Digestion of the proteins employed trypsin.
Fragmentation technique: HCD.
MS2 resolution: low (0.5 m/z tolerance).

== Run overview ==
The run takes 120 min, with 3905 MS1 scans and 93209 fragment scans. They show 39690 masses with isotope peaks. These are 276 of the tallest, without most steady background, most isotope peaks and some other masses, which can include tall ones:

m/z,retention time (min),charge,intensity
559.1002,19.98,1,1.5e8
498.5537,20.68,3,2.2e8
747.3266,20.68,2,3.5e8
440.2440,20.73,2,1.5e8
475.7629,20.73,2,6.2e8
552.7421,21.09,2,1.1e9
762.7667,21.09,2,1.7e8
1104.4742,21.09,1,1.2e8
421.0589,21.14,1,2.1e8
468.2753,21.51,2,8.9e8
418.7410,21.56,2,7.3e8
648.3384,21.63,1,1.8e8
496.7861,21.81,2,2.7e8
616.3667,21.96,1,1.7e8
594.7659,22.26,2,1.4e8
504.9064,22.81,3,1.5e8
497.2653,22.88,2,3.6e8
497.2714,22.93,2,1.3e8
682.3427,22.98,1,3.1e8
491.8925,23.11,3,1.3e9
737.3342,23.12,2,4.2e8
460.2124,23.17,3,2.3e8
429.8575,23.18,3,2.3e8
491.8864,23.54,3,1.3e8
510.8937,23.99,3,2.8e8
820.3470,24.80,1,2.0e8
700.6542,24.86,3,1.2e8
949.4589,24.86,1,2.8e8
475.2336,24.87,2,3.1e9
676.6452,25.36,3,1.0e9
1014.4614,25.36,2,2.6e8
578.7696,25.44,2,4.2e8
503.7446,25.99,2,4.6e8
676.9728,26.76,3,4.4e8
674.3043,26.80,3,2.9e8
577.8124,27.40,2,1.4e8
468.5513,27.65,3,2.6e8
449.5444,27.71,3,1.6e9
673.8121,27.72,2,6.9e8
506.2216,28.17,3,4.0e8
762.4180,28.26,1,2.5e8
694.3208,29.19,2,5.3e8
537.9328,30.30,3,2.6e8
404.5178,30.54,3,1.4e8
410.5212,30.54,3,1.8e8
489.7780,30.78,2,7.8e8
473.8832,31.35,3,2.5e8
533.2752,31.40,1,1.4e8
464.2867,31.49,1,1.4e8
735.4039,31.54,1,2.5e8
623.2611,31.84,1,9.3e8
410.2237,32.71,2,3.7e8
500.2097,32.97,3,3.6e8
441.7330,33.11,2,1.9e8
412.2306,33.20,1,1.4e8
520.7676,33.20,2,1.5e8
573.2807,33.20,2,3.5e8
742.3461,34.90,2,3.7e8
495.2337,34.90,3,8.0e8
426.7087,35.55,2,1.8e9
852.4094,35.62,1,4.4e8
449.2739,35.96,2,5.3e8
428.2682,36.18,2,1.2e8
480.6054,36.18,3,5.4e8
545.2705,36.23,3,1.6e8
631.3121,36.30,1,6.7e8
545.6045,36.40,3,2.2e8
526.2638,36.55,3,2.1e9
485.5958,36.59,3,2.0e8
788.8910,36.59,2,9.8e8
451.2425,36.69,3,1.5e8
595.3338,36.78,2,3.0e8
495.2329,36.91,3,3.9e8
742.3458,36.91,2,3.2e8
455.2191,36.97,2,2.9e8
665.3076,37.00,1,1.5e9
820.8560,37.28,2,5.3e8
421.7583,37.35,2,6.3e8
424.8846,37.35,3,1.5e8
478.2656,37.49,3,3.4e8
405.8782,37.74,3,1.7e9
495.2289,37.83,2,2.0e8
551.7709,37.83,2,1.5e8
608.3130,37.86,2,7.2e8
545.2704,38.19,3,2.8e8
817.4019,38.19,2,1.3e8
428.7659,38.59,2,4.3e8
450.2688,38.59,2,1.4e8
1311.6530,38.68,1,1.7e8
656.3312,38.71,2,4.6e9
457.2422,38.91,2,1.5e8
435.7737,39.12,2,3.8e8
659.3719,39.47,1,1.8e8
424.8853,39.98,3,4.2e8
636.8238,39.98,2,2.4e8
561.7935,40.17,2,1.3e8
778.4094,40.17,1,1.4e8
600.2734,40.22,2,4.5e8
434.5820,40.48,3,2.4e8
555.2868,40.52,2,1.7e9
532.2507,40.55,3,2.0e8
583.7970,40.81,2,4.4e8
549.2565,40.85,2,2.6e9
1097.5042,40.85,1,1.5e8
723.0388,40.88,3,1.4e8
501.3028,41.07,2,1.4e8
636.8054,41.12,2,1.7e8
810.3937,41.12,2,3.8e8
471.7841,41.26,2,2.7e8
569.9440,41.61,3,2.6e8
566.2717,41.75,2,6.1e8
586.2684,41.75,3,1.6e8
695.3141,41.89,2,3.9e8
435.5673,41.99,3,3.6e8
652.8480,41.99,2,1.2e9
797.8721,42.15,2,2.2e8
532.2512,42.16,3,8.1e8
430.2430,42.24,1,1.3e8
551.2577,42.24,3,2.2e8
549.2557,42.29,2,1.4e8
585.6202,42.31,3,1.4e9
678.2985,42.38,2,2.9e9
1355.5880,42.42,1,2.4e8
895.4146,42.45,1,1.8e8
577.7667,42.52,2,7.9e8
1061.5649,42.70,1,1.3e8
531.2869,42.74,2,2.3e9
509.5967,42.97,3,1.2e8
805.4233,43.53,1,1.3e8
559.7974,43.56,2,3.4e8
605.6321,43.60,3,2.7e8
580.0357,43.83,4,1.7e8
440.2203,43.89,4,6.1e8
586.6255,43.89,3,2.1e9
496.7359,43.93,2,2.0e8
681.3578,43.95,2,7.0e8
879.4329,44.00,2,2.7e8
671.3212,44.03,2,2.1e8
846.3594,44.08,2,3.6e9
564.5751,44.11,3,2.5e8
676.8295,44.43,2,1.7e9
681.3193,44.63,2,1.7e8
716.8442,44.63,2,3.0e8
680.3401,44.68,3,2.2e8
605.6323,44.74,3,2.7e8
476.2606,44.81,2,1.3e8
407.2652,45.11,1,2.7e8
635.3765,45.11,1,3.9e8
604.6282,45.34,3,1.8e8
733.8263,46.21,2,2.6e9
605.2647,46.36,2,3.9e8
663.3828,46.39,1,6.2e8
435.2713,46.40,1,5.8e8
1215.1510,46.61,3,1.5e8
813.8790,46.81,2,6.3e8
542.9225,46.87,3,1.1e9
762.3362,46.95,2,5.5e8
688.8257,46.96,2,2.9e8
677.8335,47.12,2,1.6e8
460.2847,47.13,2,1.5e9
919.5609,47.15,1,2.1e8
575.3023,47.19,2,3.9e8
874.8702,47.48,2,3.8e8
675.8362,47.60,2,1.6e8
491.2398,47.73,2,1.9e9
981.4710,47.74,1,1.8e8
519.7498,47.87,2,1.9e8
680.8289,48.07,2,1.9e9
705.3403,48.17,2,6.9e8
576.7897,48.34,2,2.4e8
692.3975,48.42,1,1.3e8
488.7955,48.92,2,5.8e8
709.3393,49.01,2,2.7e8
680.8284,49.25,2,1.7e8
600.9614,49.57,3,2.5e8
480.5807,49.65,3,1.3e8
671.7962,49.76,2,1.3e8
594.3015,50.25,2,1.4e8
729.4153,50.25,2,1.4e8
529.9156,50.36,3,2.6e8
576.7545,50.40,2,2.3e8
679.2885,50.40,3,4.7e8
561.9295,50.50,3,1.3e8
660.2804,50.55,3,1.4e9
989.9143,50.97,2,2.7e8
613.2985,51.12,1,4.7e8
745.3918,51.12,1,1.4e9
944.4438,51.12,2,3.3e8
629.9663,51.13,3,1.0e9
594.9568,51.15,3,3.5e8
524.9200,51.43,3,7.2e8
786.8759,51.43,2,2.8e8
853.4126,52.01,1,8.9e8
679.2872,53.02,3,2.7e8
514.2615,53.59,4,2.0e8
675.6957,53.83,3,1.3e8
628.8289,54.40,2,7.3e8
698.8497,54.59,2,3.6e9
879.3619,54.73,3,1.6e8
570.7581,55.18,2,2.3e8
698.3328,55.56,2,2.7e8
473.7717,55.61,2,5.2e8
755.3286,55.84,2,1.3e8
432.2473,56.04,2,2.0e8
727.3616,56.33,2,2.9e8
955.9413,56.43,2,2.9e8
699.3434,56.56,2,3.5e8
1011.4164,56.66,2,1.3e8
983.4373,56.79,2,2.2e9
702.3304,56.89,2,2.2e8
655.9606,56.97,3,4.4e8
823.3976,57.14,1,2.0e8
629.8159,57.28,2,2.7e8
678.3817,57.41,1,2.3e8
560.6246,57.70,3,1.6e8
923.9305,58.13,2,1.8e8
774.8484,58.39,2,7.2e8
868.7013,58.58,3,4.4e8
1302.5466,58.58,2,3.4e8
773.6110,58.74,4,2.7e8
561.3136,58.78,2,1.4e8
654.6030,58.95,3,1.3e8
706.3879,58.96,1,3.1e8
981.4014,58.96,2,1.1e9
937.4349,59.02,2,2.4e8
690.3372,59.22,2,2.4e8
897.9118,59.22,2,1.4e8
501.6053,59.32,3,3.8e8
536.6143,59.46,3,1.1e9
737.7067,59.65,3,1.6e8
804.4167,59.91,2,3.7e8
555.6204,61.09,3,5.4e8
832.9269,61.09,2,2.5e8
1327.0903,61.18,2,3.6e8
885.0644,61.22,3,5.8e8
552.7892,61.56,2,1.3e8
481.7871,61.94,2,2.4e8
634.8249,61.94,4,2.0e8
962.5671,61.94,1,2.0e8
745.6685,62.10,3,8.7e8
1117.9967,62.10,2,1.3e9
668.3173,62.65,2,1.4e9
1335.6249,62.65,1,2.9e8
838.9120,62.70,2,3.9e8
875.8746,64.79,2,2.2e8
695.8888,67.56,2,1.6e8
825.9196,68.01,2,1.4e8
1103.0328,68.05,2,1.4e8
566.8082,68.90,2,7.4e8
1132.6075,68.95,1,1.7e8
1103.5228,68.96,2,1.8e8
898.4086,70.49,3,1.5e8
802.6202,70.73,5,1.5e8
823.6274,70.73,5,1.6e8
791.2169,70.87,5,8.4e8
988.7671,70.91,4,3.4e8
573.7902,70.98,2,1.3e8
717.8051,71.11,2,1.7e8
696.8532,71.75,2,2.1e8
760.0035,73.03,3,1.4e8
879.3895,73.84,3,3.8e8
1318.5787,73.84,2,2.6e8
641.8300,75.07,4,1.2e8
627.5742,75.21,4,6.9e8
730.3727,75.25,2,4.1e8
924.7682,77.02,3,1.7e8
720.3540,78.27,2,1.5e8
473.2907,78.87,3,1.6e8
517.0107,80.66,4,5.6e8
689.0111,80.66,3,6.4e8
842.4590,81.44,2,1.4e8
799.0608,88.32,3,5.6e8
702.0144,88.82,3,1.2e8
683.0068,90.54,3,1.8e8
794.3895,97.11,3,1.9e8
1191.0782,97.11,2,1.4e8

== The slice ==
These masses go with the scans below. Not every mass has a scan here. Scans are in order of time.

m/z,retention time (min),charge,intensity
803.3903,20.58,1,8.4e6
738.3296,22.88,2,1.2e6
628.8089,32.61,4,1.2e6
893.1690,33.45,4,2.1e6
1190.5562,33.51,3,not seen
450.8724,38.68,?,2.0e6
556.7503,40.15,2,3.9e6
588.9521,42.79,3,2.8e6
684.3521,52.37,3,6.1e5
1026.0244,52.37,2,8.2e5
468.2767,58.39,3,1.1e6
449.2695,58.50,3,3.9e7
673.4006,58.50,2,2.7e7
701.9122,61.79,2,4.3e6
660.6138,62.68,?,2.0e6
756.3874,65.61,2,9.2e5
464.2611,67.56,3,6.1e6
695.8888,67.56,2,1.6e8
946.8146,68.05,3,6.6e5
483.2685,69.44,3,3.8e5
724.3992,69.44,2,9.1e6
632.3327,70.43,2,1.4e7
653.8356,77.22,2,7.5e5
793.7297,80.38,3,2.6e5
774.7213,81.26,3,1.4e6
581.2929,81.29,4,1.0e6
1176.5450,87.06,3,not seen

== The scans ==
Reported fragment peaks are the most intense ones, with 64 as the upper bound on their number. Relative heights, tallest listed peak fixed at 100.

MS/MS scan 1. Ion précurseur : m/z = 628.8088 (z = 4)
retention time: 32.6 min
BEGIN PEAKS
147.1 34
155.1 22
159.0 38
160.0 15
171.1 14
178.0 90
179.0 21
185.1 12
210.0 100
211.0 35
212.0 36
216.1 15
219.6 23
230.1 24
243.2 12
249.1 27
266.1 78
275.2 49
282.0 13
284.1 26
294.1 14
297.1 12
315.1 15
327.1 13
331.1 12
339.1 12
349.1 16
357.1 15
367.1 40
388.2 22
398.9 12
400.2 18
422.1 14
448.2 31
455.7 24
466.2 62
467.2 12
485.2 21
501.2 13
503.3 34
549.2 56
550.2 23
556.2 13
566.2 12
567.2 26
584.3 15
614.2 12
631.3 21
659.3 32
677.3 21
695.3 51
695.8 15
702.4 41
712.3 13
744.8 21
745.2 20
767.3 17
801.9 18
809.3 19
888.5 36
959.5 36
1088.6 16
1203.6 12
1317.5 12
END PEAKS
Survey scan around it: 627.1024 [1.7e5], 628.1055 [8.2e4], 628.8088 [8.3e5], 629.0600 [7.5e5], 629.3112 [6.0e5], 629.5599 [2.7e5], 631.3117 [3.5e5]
Possible identities:
- HQTVTQNTNGNNDEAWAKDLKK	99%
Explained peaks: y1 147.1, Imm-W 159.0, b2-NH3 249.1, b2 266.1, y2 275.2, b5++ 284.1, a3 339.1, b3-H2O 349.1, b3 367.1, y3 388.2, b4-H2O 448.2, b8++ 455.7, b4 466.2, b4 isotope 467.2, y4-H2O 485.2, y4 503.3, b5 567.2, y5 631.3, y11++ 659.3, b6-H2O 677.3, b6 695.3, y6 702.4, y13++ 744.8, y14++ 801.9, b7 809.3, y7 888.5, y8 959.5, y9 1088.6, y10 1203.6, y11 1317.5

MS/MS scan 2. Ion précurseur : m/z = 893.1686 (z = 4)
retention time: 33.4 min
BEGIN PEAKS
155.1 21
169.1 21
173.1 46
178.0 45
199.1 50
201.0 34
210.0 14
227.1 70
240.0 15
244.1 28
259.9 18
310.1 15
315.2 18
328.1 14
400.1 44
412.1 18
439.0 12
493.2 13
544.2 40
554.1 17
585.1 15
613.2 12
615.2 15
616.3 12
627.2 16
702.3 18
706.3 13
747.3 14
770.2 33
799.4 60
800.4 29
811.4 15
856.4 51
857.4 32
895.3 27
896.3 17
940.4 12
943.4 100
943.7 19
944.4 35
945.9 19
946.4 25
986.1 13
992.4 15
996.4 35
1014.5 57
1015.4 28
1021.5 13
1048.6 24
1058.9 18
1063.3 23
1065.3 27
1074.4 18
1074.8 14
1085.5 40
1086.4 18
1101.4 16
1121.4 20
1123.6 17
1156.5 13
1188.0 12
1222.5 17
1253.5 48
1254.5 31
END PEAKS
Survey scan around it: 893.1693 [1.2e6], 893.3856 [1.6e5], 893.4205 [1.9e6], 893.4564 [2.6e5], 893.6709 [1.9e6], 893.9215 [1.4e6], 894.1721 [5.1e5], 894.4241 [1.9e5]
Possible identities:
- AEPEPTEGAEGKPEPPKDAEQEPAAASGPSAGGDAPK	99%
Explained peaks: a2 173.1, b2 201.0, y2-NH3 227.1, y2 244.1, y3 315.2, y9++ 400.1, y4-H2O 412.1, y6 544.2, y7 615.2, y8 702.3, y9 799.4, y9 isotope 800.4, b8 or y18-H2O++ 811.4, y10 856.4, y10 isotope 857.4, y11 943.4, b30+++ 986.1, y12-H2O 996.4, y12 1014.5, y12 isotope 1015.4, b20-H2O++ 1021.5, y33+++ 1048.6, y23++ 1074.4, y13 1085.5, y13 isotope 1086.4, y14 1156.5, y25++ 1188.0, y15 1253.5, y15 isotope 1254.5

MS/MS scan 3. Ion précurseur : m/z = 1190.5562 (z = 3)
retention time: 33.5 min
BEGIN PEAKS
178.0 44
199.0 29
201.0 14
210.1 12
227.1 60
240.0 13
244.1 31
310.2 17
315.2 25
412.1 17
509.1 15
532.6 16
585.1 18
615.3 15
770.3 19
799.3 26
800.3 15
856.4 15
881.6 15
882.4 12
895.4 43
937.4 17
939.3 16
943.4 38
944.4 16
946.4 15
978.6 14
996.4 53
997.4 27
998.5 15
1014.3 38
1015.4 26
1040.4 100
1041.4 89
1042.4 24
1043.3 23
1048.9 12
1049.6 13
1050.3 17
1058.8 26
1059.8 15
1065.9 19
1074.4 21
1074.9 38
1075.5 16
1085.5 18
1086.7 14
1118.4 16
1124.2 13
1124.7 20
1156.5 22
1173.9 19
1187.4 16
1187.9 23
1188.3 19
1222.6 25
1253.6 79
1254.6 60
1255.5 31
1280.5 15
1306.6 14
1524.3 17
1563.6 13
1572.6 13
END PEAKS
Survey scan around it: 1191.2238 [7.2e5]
The same neutral mass as scan 2, in a different charge state and at about the same time. Recurring here: that scan's y10, y11, y12, y13, y14, y15, y23++ and y25++.
Possible identities:
- AEPEPTEGAEGKPEPPKDAEQEPAAASGPSAGGDAPK	90%
Explained peaks: b2 201.0, y2-NH3 227.1, y2 244.1, y3 315.2, y4-H2O 412.1, y7 615.3, y9 799.3, y9 isotope 800.3, y10 856.4, y11 943.4, y11 isotope 944.4, y12 1014.3, y12 isotope 1015.4, a11 1040.4, b11-H2O 1050.3, y23++ 1074.9, y13 1085.5, y14 1156.5, y25++ 1187.9, y15 1253.6, y15 isotope 1254.6, y27++ 1280.5, y33++ 1572.6

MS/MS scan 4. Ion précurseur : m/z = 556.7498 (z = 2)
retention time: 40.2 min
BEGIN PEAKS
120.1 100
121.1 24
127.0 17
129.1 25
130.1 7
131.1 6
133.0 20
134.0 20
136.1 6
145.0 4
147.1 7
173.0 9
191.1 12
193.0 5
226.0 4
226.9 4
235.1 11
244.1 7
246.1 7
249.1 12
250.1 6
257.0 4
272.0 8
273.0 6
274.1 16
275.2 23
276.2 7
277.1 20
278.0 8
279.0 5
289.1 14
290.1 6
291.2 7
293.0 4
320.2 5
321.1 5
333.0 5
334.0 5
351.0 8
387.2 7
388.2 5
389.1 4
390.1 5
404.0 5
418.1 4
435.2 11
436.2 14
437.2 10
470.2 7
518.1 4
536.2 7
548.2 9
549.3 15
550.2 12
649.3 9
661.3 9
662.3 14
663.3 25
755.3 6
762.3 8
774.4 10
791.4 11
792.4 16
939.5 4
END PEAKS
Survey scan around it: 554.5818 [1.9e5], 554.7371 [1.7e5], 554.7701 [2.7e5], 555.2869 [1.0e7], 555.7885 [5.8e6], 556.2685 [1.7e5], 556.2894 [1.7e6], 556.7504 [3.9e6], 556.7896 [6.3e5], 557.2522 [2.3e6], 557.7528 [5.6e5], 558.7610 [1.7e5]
Possible identities:
- KDYELLC[Carbamidomethyl]GD	90%
Explained peaks: Imm-Y 136.1, y2-H2O 173.0, y2 191.1, b2-H2O 226.0, b2 244.1, y3-H2O 333.0, y3 351.0, b3-NH3 390.1, b4-H2O 518.1, b4 536.2, b5 649.3, b6 762.3

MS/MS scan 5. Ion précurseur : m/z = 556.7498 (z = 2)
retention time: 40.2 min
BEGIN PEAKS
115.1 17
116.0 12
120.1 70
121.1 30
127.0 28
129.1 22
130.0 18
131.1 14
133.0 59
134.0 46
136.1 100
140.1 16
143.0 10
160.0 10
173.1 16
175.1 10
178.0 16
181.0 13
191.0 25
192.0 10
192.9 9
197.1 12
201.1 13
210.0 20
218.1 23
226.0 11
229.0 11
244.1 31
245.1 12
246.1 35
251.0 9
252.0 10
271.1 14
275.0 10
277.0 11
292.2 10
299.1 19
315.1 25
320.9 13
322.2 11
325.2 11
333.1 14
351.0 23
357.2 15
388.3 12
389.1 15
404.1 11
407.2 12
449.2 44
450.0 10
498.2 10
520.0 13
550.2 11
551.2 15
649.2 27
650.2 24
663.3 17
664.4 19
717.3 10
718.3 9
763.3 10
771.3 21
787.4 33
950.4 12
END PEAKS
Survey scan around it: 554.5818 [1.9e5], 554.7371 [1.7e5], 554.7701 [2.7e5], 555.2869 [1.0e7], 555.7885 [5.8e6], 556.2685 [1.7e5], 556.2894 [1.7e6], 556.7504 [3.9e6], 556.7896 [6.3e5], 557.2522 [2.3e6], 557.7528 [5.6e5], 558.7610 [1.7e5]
The same precursor as scan 4 and at about the same time. Shared peaks include that scan's b2, b5, y2 and y3.
Possible identities:
- KDYELLC[Carbamidomethyl]GD	99%
Explained peaks: Imm-Y 136.1, y2 191.0, b2-H2O 226.0, b2 244.1, y3-H2O 333.1, y3 351.0, b3-H2O 389.1, b3 407.2, b5 649.2

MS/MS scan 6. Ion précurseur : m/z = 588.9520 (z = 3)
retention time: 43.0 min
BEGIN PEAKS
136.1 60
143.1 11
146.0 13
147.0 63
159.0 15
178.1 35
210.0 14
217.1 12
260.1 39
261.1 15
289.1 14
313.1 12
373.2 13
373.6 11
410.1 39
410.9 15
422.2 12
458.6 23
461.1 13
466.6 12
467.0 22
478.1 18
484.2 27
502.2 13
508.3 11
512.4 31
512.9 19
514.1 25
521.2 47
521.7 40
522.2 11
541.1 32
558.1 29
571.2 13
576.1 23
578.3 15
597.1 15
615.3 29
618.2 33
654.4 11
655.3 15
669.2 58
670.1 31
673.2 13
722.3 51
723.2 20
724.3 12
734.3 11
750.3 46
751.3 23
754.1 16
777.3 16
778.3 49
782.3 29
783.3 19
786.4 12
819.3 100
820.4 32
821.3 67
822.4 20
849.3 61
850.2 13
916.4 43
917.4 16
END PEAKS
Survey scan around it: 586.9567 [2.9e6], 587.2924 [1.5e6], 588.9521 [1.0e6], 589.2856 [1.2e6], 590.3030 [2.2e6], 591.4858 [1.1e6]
Possible identities:
- LRDETYAPPPFSEDK	99%
Explained peaks: Imm-Y 136.1, y1 147.0, y5++ 313.1, y7++ 410.1, y8++ 458.6, y4-NH3 461.1, y4 478.1, b4 514.1, b10++ 571.2, y10++ 576.1, b5 615.3, y6 722.3, y6 isotope 723.2, b6 778.3, y7 819.3, y7 isotope 820.4, b7 849.3, b7 isotope 850.2, y8 916.4, y8 isotope 917.4

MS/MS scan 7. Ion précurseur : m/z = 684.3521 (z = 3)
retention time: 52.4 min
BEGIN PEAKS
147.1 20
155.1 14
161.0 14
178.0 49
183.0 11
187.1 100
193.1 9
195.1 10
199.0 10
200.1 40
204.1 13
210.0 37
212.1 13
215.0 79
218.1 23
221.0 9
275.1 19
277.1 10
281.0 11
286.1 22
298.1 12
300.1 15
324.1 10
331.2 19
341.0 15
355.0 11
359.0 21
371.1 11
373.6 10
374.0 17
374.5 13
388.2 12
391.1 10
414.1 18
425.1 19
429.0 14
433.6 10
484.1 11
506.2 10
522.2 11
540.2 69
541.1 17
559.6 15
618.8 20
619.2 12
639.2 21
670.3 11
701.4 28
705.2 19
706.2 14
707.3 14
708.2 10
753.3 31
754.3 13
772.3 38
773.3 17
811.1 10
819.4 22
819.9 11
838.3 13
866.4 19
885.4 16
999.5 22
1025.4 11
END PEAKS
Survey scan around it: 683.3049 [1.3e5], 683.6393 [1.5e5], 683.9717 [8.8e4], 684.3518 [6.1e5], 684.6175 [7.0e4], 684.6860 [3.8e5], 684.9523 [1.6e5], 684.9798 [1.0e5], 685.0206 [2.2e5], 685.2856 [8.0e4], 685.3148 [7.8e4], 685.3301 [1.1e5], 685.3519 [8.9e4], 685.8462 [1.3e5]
Possible identities:
- DVAQPPETDVNLANNAALAK	99%
Explained peaks: y1 147.1, a2 187.1, y2-H2O 200.1, b2 215.0, y2 218.1, b3 286.1, y3 331.2, b4 414.1, y7 701.4, y8 772.3, y8 isotope 773.3, y16++ 819.4, b8 838.3, y9 885.4, y10 999.5

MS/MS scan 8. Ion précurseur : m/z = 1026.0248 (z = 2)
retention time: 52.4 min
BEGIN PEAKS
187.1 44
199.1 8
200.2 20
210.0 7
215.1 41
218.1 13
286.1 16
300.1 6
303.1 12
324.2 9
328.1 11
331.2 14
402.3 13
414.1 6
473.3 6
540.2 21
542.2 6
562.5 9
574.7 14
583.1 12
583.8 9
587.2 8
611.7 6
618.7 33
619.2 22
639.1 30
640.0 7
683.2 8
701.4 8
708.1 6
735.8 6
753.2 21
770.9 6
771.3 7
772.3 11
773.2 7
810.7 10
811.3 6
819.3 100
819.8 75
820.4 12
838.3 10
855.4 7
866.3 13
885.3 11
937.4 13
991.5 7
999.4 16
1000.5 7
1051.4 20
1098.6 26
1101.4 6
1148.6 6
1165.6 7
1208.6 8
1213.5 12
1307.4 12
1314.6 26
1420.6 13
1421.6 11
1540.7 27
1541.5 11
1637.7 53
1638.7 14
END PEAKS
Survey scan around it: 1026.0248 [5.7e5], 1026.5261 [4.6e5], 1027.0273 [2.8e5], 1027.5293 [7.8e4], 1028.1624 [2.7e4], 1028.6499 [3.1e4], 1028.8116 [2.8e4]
Same neutral mass as scan 7, in a different charge state and at about the same time. Recurring here: that scan's b4, b8, y2, y3, y7, y8, y10 and y16++.
Possible identities:
- DVAQPPETDVNLANNAALAK	99%
Explained peaks: a2 187.1, y2-H2O 200.2, b2 215.1, y2 218.1, b3 286.1, y3 331.2, y4 402.3, b4 414.1, y5 473.3, y6 587.2, y7-H2O 683.2, y7 701.4, y15++ 770.9, y8 772.3, y8 isotope 773.2, y16++ 819.3, b8 838.3, y10 999.4, y10 isotope 1000.5, y11 1098.6, b11-H2O 1148.6, y12 1213.5, y13 1314.6, y15 1540.7, y15 isotope 1541.5, y16 1637.7, y16 isotope 1638.7

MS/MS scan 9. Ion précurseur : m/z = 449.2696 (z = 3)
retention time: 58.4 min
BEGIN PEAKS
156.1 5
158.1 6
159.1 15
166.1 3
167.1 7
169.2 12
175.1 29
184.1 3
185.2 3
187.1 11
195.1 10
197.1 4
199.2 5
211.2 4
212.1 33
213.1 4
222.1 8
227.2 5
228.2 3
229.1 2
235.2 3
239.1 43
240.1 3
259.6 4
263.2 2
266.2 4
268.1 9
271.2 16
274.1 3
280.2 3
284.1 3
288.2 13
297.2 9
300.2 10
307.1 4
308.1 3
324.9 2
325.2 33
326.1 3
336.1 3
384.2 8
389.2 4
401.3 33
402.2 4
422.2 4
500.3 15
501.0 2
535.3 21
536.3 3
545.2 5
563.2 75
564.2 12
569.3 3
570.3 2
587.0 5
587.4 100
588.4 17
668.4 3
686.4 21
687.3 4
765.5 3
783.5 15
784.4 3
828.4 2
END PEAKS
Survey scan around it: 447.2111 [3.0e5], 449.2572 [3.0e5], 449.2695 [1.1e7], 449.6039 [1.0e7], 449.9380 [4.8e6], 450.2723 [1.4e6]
Possible identities:
- THPNLPVSVILR	99%
Explained peaks: y1 175.1, a2 211.2, b2 239.1, y2-NH3 271.2, y2 288.2, b3 336.1, y3-NH3 384.2, y3 401.3, y3 isotope 402.2, y4 500.3, a5 535.3, b5 563.2, b5 isotope 564.2, y5-H2O 569.3, y5 587.4, y5 isotope 588.4, y6-H2O 668.4, y6 686.4, y6 isotope 687.3, y7-H2O 765.5, y7 783.5, y7 isotope 784.4, b8-H2O 828.4

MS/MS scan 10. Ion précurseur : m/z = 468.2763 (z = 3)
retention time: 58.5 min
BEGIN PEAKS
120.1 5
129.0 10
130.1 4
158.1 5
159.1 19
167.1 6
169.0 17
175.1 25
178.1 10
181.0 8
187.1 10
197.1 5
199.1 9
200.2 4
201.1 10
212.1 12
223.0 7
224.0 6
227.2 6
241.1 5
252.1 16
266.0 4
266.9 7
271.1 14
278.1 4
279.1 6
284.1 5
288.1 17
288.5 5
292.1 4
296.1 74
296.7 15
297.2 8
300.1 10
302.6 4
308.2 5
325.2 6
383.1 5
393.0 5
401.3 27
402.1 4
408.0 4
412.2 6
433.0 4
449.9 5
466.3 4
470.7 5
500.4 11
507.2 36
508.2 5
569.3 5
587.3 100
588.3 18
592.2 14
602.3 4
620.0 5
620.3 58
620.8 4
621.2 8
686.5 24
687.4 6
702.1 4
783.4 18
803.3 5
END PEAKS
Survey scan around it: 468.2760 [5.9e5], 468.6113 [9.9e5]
Relative to scan 9, this peptide measures about 57.02 Da heavier. Shared peaks include scan 9's y1, y2, y3, y4, y5, y6 and y7. Shifted by that mass: that scan's b2 to 296.1, b5 to 620.3.
Possible identities:
- [Carbamidomethyl]-THPNLPVSVILR	85%
Explained peaks: y1-NH3 158.1, b1 159.1, y1 175.1, b3++ 197.1, y3++ 201.1, y2-NH3 271.1, b2-H2O 278.1, y2 288.1, b2 296.1, y3 401.3, y3 isotope 402.1, y4 500.4, b4 507.2, b4 isotope 508.2, y5-H2O 569.3, y5 587.3, y5 isotope 588.3, b5-H2O 602.3, b5 620.3, y6 686.5, y6 isotope 687.4, y7 783.4

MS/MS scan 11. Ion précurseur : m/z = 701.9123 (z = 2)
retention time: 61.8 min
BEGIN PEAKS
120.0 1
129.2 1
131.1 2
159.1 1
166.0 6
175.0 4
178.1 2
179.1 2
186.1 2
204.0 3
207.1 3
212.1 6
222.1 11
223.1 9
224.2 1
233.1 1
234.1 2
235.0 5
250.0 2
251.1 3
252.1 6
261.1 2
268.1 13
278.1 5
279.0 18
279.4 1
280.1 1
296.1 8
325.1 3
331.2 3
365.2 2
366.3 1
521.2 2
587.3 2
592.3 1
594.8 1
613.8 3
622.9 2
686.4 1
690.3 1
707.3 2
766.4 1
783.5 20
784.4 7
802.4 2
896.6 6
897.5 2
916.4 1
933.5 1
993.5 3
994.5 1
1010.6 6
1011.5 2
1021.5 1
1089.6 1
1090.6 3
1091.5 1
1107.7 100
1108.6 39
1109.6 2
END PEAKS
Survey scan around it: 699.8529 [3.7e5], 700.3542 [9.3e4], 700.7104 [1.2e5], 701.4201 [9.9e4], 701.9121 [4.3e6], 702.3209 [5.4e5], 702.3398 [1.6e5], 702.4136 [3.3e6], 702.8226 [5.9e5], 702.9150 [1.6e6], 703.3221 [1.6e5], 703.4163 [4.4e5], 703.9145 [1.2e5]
Same neutral mass as scan 10, at another charge, but 3 min later. Recurring here: scan 10's b2, y1 and y7.
Possible identities:
- [Carbamidomethyl]-THPNLPVSVILR	80%
Explained peaks: a1 131.1, y1 175.0, a2 268.1, b2-H2O 278.1, b2-NH3 279.0, b2 296.1, y11-H2O++ 613.8, y7 783.5, y7 isotope 784.4, y8 896.6, y8 isotope 897.5, y9 1010.6, y9 isotope 1011.5, y10-NH3 1090.6, y10-NH3 isotope 1091.5, y10 1107.7, y10 isotope 1108.6

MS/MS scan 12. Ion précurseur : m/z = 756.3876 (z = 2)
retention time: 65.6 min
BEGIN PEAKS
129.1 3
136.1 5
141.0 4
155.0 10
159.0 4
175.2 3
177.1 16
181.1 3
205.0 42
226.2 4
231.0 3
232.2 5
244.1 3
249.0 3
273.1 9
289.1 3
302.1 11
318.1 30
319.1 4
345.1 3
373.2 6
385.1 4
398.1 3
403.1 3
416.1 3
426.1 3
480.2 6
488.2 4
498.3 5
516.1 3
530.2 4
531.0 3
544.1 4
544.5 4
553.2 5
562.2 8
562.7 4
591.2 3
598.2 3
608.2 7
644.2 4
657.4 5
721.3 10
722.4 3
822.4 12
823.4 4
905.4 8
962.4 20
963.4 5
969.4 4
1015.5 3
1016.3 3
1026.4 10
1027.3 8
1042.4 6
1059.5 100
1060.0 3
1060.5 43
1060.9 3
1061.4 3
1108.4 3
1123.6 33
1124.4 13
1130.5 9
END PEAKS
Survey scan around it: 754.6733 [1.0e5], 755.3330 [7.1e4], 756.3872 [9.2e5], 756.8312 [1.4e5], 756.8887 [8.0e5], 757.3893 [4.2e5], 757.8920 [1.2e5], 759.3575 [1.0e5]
Possible identities:
- GFLAPGFTLQTM[Oxidation]GR	99%
Explained peaks: y1 175.2, a2 177.1, b2 205.0, y2 232.2, b3 318.1, y4 480.2, y10++ 562.2, y5-NH3 591.2, y5 608.2, y6 721.3, y6 isotope 722.4, y7 822.4, y7 isotope 823.4, y8 969.4, b10-NH3 1015.5, y9 1026.4, y9 isotope 1027.3, y10 1123.6, y10 isotope 1124.4

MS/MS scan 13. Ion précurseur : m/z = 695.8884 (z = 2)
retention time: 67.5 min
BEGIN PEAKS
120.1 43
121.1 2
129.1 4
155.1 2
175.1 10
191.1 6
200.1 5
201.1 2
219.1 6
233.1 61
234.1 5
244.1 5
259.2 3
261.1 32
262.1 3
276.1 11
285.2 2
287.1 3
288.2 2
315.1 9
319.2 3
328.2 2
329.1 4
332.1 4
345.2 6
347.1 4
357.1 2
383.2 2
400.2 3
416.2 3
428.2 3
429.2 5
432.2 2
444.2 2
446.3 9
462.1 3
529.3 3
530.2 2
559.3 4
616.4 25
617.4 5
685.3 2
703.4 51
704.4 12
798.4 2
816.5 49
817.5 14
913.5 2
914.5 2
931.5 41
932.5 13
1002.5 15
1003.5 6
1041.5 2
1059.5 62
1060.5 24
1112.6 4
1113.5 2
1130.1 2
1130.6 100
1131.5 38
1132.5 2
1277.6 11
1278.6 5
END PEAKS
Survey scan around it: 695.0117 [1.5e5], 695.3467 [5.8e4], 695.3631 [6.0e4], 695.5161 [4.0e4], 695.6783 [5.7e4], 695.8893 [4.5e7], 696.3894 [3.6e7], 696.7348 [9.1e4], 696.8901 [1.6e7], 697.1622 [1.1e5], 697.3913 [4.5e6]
Possible identities:
- IFAGADLSGITGIR	99%
Explained peaks: Imm-F 120.1, y1 175.1, a2 233.1, b2-NH3 244.1, b2 261.1, y2 288.2, b3-NH3 315.1, y3-NH3 328.2, b3 332.1, y3 345.2, y4-H2O 428.2, y4-NH3 429.2, a5 432.2, y4 446.3, y5 559.3, y6 616.4, y6 isotope 617.4, y7-H2O 685.3, y7 703.4, y7 isotope 704.4, y8-H2O 798.4, y8 816.5, y8 isotope 817.5, y9-H2O 913.5, y9 931.5, y9 isotope 932.5, y10 1002.5, y10 isotope 1003.5, y11-H2O 1041.5, y11 1059.5, y11 isotope 1060.5, y12-H2O 1112.6, y12 1130.6, y12 isotope 1131.5, y13 1277.6, y13 isotope 1278.6

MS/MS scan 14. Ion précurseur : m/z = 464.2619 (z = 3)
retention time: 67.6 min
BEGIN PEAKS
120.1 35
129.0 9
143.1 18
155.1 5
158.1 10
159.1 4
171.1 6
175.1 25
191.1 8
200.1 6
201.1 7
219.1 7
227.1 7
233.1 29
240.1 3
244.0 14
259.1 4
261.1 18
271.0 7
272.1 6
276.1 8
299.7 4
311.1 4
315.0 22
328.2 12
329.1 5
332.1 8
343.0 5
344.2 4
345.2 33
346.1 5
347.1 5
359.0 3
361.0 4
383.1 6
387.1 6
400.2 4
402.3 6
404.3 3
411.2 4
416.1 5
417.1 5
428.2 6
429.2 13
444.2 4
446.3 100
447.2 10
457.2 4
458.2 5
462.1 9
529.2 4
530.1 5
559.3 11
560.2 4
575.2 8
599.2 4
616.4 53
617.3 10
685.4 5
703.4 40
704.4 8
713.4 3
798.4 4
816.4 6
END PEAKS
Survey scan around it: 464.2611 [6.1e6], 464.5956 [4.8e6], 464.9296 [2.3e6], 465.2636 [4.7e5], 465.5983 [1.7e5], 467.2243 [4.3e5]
The same neutral mass as scan 13, at another charge and at about the same time. The peaks in common include scan 13's b3, y1, y3, y4, y5, y6, y7 and y8.
Possible identities:
- IFAGADLSGITGIR	99%
Explained peaks: Imm-F 120.1, y1-NH3 158.1, y1 175.1, a2 233.1, b2 261.1, y3-NH3 328.2, b3 332.1, y3 345.2, y4-NH3 429.2, y4 446.3, y4 isotope 447.2, y5 559.3, y5 isotope 560.2, b6 575.2, y6 616.4, y6 isotope 617.3, y7 703.4, y7 isotope 704.4, y8-H2O 798.4, y8 816.4

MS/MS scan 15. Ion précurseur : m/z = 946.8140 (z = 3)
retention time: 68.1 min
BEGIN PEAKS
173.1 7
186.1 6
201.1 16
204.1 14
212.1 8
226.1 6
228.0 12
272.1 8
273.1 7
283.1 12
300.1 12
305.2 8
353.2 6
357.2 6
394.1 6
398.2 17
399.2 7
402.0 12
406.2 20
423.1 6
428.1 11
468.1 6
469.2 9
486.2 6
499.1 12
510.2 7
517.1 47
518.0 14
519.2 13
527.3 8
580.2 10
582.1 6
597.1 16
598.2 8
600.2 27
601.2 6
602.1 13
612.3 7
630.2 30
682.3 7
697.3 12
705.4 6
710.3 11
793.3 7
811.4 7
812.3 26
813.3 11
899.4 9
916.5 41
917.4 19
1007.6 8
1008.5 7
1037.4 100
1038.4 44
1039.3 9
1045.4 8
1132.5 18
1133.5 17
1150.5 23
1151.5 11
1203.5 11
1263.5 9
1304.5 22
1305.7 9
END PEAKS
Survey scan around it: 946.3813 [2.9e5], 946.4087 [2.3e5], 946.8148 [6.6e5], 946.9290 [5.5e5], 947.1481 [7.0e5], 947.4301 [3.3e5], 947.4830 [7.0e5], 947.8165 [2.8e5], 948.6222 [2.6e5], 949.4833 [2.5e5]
Possible identities:
- AEVQVGLQPGQGEQLTASEPNWLTTGK	99%
Explained peaks: a2 173.1, y2-H2O 186.1, b2 201.1, y2 204.1, a3 272.1, b3 300.1, y3 305.2, y6++ 353.2, y4 406.2, b4 428.1, b5-NH3 510.2, y5 519.2, b5 527.3, b7 697.3, y6 705.4, y8-NH3 899.4, y8 916.5, y8 isotope 917.4, y19++ 1007.6, y9 1045.4, y10 1132.5, y11 1203.5, y12 1304.5, y12 isotope 1305.7

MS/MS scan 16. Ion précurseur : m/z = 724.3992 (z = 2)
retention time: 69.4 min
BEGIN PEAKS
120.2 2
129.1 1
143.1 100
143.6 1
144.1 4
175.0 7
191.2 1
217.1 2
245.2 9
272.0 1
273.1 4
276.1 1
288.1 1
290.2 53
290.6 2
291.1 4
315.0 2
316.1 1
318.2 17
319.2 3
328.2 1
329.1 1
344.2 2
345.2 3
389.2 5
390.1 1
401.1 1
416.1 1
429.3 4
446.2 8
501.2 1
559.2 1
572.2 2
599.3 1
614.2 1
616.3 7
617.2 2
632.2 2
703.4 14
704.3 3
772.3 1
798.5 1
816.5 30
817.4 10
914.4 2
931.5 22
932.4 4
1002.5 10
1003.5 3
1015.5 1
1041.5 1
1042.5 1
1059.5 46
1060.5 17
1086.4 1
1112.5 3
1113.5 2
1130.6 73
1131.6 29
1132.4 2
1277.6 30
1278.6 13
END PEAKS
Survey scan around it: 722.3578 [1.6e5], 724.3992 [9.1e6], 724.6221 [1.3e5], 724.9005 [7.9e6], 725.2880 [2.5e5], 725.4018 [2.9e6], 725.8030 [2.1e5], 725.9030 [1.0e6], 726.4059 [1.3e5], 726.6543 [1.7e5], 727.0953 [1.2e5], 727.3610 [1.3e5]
Against scan 14, the neutral mass is about 57.02 Da heavier. Recurring here: scan 14's y1, y3, y6, y7 and y8. Moved by the same mass: scan 14's b2 to 318.2, b3 to 389.2.
Possible identities:
- [Carbamidomethyl]-IFAGADLSGITGIR	80%
Explained peaks: a1 143.1, y1 175.0, y2 288.1, a2 290.2, b2 318.2, y3 345.2, b3 389.2, b3 isotope 390.1, y6 616.3, y6 isotope 617.2, y7 703.4, y7 isotope 704.3, y8 816.5, y8 isotope 817.4, y9-NH3 914.4, y9 931.5, y9 isotope 932.4, y10 or b10 1002.5, y11 1059.5, y11 isotope 1060.5, y12-H2O 1112.5, y12 1130.6, y12 isotope 1131.6, y13 1277.6, y13 isotope 1278.6

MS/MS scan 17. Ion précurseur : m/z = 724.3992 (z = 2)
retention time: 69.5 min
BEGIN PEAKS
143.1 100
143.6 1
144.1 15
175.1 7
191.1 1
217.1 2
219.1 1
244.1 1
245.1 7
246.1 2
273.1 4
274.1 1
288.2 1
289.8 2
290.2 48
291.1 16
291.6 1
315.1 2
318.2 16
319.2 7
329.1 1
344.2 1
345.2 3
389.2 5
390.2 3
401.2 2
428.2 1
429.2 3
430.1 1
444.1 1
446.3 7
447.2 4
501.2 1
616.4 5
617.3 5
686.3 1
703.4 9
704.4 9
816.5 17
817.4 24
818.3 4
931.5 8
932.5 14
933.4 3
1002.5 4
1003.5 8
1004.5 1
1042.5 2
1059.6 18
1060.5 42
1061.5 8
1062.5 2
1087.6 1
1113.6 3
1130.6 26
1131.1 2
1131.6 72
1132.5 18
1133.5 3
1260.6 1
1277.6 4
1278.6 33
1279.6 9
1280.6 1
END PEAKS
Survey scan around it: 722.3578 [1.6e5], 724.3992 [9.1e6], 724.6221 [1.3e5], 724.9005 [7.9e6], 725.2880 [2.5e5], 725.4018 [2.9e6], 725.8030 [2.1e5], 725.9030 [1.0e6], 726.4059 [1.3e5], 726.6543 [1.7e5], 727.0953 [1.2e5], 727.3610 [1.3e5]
Relative to scan 14, this peptide measures about 57.02 Da heavier. The peaks in common include scan 14's y1, y3, y6, y7 and y8. Moved by the same mass: scan 14's b2 to 318.2, b3 to 389.2.
Possible identities:
- [Carbamidomethyl]-IFAGADLSGITGIR	90%
Explained peaks: a1 143.1, y1 175.1, y2 288.2, a2 290.2, b2 318.2, y3 345.2, b3 389.2, y6 616.4, y7 703.4, y8 816.5, y9 931.5, y11-NH3 1042.5, y11 1059.6, y12-NH3 1113.6, y12 1130.6, y13 1277.6

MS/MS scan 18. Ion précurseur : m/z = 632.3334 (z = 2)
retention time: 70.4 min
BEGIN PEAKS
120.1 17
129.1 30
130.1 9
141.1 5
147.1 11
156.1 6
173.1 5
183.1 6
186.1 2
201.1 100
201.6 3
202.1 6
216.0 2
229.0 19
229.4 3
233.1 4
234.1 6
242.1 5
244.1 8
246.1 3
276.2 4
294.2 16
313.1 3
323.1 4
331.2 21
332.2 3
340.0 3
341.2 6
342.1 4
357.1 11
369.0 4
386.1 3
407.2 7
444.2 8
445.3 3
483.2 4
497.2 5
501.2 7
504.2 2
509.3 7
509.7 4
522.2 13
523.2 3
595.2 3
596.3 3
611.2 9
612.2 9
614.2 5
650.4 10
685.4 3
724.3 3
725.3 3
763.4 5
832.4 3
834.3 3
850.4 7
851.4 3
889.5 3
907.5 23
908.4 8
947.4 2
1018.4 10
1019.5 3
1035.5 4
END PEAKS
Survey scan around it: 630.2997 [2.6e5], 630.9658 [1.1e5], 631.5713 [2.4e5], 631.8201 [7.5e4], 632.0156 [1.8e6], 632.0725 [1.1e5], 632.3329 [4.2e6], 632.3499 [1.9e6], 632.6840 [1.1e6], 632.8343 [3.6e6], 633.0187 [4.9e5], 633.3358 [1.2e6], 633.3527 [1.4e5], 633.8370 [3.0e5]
Possible identities:
- DIQGSLQDIFK	99%
Explained peaks: Imm-F 120.1, y1-H2O 129.1, y1 147.1, a2 201.1, b2 229.0, y2-H2O 276.2, y2 294.2, b3-NH3 340.0, b3 357.1, y3 407.2, b5-H2O 483.2, b5 501.2, y4-H2O 504.2, y4 522.2, y4 isotope 523.2, b6-H2O 596.3, b6 614.2, y5 650.4, b7-H2O 724.3, y6 763.4, y7-H2O 832.4, y7 850.4, y7 isotope 851.4, y8-H2O 889.5, y8 907.5, y8 isotope 908.4, y9-NH3 1018.4, y9-NH3 isotope 1019.5, y9 1035.5

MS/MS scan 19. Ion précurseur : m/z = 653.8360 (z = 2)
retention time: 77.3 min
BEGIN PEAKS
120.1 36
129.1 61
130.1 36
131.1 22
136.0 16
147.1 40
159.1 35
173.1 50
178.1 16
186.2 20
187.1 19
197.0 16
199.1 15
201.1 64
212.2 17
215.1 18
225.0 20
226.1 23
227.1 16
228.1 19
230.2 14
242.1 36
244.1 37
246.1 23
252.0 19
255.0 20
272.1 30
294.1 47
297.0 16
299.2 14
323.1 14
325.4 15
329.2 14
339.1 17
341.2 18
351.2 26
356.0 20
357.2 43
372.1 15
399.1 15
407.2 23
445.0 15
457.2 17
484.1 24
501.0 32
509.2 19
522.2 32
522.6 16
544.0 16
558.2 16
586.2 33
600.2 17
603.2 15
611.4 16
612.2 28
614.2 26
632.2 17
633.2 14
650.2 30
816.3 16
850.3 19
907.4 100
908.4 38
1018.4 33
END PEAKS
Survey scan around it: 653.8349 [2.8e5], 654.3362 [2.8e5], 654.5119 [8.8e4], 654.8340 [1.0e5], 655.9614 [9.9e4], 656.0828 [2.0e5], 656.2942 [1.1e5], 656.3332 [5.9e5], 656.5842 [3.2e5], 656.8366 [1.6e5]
Relative to scan 18, the neutral mass is about 43.01 Da heavier. Recurring here: that scan's y1, y2, y3, y4, y5, y7 and y8. Moved by the same mass: that scan's b2 to 272.1, b5 to 544.0.
Possible identities:
- [Carbamyl]-DIQGSLQDIFK	85%
Explained peaks: Imm-F 120.1, y1-H2O 129.1, y1 147.1, b1 159.1, a2 244.1, b2 272.1, y2 294.1, a3 372.1, y3 407.2, b4 457.2, y4 522.2, b5 544.0, y5 650.2, y7 850.3, y8 907.4, y8 isotope 908.4

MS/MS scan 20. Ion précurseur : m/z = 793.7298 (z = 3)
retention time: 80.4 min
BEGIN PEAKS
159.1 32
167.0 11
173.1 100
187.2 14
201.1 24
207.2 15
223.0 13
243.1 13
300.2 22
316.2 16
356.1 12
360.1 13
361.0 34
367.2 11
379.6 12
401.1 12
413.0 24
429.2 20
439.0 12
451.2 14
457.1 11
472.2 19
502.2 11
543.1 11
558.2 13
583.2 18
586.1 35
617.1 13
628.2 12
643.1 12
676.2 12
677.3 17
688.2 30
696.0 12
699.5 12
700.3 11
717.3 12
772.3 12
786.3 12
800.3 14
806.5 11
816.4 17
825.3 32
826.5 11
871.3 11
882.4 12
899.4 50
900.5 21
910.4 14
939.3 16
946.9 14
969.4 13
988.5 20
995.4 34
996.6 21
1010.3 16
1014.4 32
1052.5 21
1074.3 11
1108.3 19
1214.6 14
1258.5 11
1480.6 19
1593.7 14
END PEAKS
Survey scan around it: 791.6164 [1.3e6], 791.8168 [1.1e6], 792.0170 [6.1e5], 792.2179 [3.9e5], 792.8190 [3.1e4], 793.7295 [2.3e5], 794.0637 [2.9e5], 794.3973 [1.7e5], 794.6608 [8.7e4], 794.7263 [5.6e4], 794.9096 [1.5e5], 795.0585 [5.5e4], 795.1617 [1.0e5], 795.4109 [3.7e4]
Possible identities:
- TVGGKEDVIWELLNHAQEHFG	99%
Explained peaks: Imm-W 159.1, a2 173.1, b2 201.1, y2 223.0, y3 360.1, b10++ 543.1, y10++ 583.2, y5 617.1, y6 688.2, b8 786.3, y7 825.3, y7 isotope 826.5, b9-NH3 or b16++ 882.4, b9 899.4, b9 isotope 900.5, y8 939.3, y16++ 969.4, b18++ 1010.3, y9 1052.5, b11 1214.6, y12 1480.6, y13 1593.7

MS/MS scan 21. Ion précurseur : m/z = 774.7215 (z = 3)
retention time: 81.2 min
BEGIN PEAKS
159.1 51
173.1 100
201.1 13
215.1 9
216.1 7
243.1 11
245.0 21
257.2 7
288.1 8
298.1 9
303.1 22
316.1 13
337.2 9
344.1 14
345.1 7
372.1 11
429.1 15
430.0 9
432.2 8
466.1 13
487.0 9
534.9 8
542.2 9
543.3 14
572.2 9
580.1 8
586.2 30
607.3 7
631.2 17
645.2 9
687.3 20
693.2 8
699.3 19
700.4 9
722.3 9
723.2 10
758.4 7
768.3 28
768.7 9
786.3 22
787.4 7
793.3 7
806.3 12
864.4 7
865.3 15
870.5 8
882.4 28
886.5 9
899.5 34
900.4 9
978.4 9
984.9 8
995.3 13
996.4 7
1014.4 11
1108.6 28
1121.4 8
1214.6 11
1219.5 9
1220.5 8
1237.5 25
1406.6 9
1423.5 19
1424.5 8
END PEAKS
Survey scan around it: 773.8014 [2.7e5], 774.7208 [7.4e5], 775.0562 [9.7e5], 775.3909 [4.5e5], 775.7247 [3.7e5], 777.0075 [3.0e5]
Relative to scan 20, this peptide measures about 57.02 Da lighter. Recurring here: scan 20's b2, b8, b9, b10++ and b11. Moved by the same mass: scan 20's y3 to 303.1 (y2 here), y6 to 631.2 (y5 here), y7 to 768.3 (y6 here), y8 to 882.4 (y7 here), y9 to 995.3 (y8 here).
Possible identities:
- TVGGKEDVIWELLNHAQEHF	99%
Explained peaks: Imm-W 159.1, a2 173.1, b2 201.1, y2 303.1, y5++ 316.1, b7++ 344.1, y3 432.2, y4-H2O 542.2, b10++ 543.3, b6 572.2, y5 631.2, b7 687.3, a8 758.4, y6 768.3, b8 786.3, b8 isotope 787.4, y7-H2O 864.4, y7-NH3 865.3, y7 882.4, b9 899.5, b9 isotope 900.4, y8-NH3 978.4, y8 995.3, y8 isotope 996.4, y9 1108.6, b11 1214.6, y10-H2O 1219.5, y10 1237.5, y11-NH3 1406.6, y11 1423.5, y11 isotope 1424.5

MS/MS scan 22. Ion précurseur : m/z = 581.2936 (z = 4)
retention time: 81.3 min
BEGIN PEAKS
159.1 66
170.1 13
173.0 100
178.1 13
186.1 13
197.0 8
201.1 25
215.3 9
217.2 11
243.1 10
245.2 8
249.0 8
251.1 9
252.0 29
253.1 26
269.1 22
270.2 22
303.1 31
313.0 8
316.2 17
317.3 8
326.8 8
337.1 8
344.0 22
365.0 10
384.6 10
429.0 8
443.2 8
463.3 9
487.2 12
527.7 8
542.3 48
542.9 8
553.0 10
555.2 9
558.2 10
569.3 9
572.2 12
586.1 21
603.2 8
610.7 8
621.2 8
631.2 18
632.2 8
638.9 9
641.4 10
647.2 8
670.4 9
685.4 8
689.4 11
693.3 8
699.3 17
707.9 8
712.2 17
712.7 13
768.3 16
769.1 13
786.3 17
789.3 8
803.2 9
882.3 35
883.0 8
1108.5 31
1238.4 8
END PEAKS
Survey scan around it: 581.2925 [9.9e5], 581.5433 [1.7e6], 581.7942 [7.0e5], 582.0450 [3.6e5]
The same neutral mass as scan 21, in a different charge state and at about the same time. Shared peaks include scan 21's b7++, b8, y2, y5, y5++, y6, y7 and y9.
Possible identities:
- TVGGKEDVIWELLNHAQEHF	99%
Explained peaks: Imm-W 159.1, a2 173.0, b2 201.1, y2 303.1, y5++ 316.2, b7++ 344.0, b5 443.2, b6-NH3 or y9++ 555.2, b6 572.2, y5 631.2, y5 isotope 632.2, y18+++ 707.9, y6 768.3, b8 786.3, y7 882.3, y9 1108.5

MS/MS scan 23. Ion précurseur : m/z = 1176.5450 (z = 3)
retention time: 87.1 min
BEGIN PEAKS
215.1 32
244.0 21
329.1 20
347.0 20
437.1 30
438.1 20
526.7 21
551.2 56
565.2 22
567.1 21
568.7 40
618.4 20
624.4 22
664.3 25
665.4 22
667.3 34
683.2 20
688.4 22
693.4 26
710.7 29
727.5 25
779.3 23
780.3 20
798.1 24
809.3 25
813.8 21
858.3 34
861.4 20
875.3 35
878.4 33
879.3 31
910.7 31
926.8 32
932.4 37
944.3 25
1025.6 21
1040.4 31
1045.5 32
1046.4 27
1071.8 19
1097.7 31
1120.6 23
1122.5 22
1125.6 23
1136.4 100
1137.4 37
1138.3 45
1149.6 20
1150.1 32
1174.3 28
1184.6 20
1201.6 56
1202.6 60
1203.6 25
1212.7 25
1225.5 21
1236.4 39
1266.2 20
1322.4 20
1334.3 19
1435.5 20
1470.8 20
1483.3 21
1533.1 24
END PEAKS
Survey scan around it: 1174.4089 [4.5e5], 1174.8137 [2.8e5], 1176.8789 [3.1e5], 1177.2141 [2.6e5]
Possible identities:
- ELPDPQESIQRAAASFFSASC[Carbamidomethyl]VPC[Carbamidomethyl]ADQSSFPK	90%
Explained peaks: a2 215.1, y2 244.0, b4-H2O 437.1, y5 565.2, y10++ 568.7, y11++ 618.4, b12++ 683.2, y6 693.4, b7 809.3, y8-H2O 861.4, y24+++ or b8-H2O 878.4, b17++ or y26-H2O+++ 944.3, b10-NH3 1120.6, y10 1136.4, y10 isotope 1137.4, b13 1435.5

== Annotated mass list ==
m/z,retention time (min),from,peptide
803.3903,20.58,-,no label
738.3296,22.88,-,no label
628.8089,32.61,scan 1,HQTVTQNTNGNNDEAWAKDLKK
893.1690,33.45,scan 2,AEPEPTEGAEGKPEPPKDAEQEPAAASGPSAGGDAPK
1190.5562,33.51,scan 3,AEPEPTEGAEGKPEPPKDAEQEPAAASGPSAGGDAPK
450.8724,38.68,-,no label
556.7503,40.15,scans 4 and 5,KDYELLC[Carbamidomethyl]GD
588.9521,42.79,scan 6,LRDETYAPPPFSEDK
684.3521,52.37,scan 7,DVAQPPETDVNLANNAALAK
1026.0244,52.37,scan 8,DVAQPPETDVNLANNAALAK
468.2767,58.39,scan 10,[Carbamidomethyl]-THPNLPVSVILR
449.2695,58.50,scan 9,THPNLPVSVILR
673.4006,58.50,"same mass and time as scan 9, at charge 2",THPNLPVSVILR
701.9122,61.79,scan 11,[Carbamidomethyl]-THPNLPVSVILR (uncertain)
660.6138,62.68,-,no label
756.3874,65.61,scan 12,GFLAPGFTLQTM[Oxidation]GR
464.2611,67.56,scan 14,IFAGADLSGITGIR
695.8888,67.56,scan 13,IFAGADLSGITGIR
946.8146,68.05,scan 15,AEVQVGLQPGQGEQLTASEPNWLTTGK
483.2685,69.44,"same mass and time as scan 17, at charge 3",[Carbamidomethyl]-IFAGADLSGITGIR
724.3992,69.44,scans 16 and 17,[Carbamidomethyl]-IFAGADLSGITGIR
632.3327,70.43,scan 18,DIQGSLQDIFK
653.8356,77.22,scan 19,[Carbamyl]-DIQGSLQDIFK
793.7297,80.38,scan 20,TVGGKEDVIWELLNHAQEHFG
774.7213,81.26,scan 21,TVGGKEDVIWELLNHAQEHF
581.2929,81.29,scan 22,TVGGKEDVIWELLNHAQEHF
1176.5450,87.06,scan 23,ELPDPQESIQRAAASFFSASC[Carbamidomethyl]VPC[Carbamidomethyl]ADQSSFPK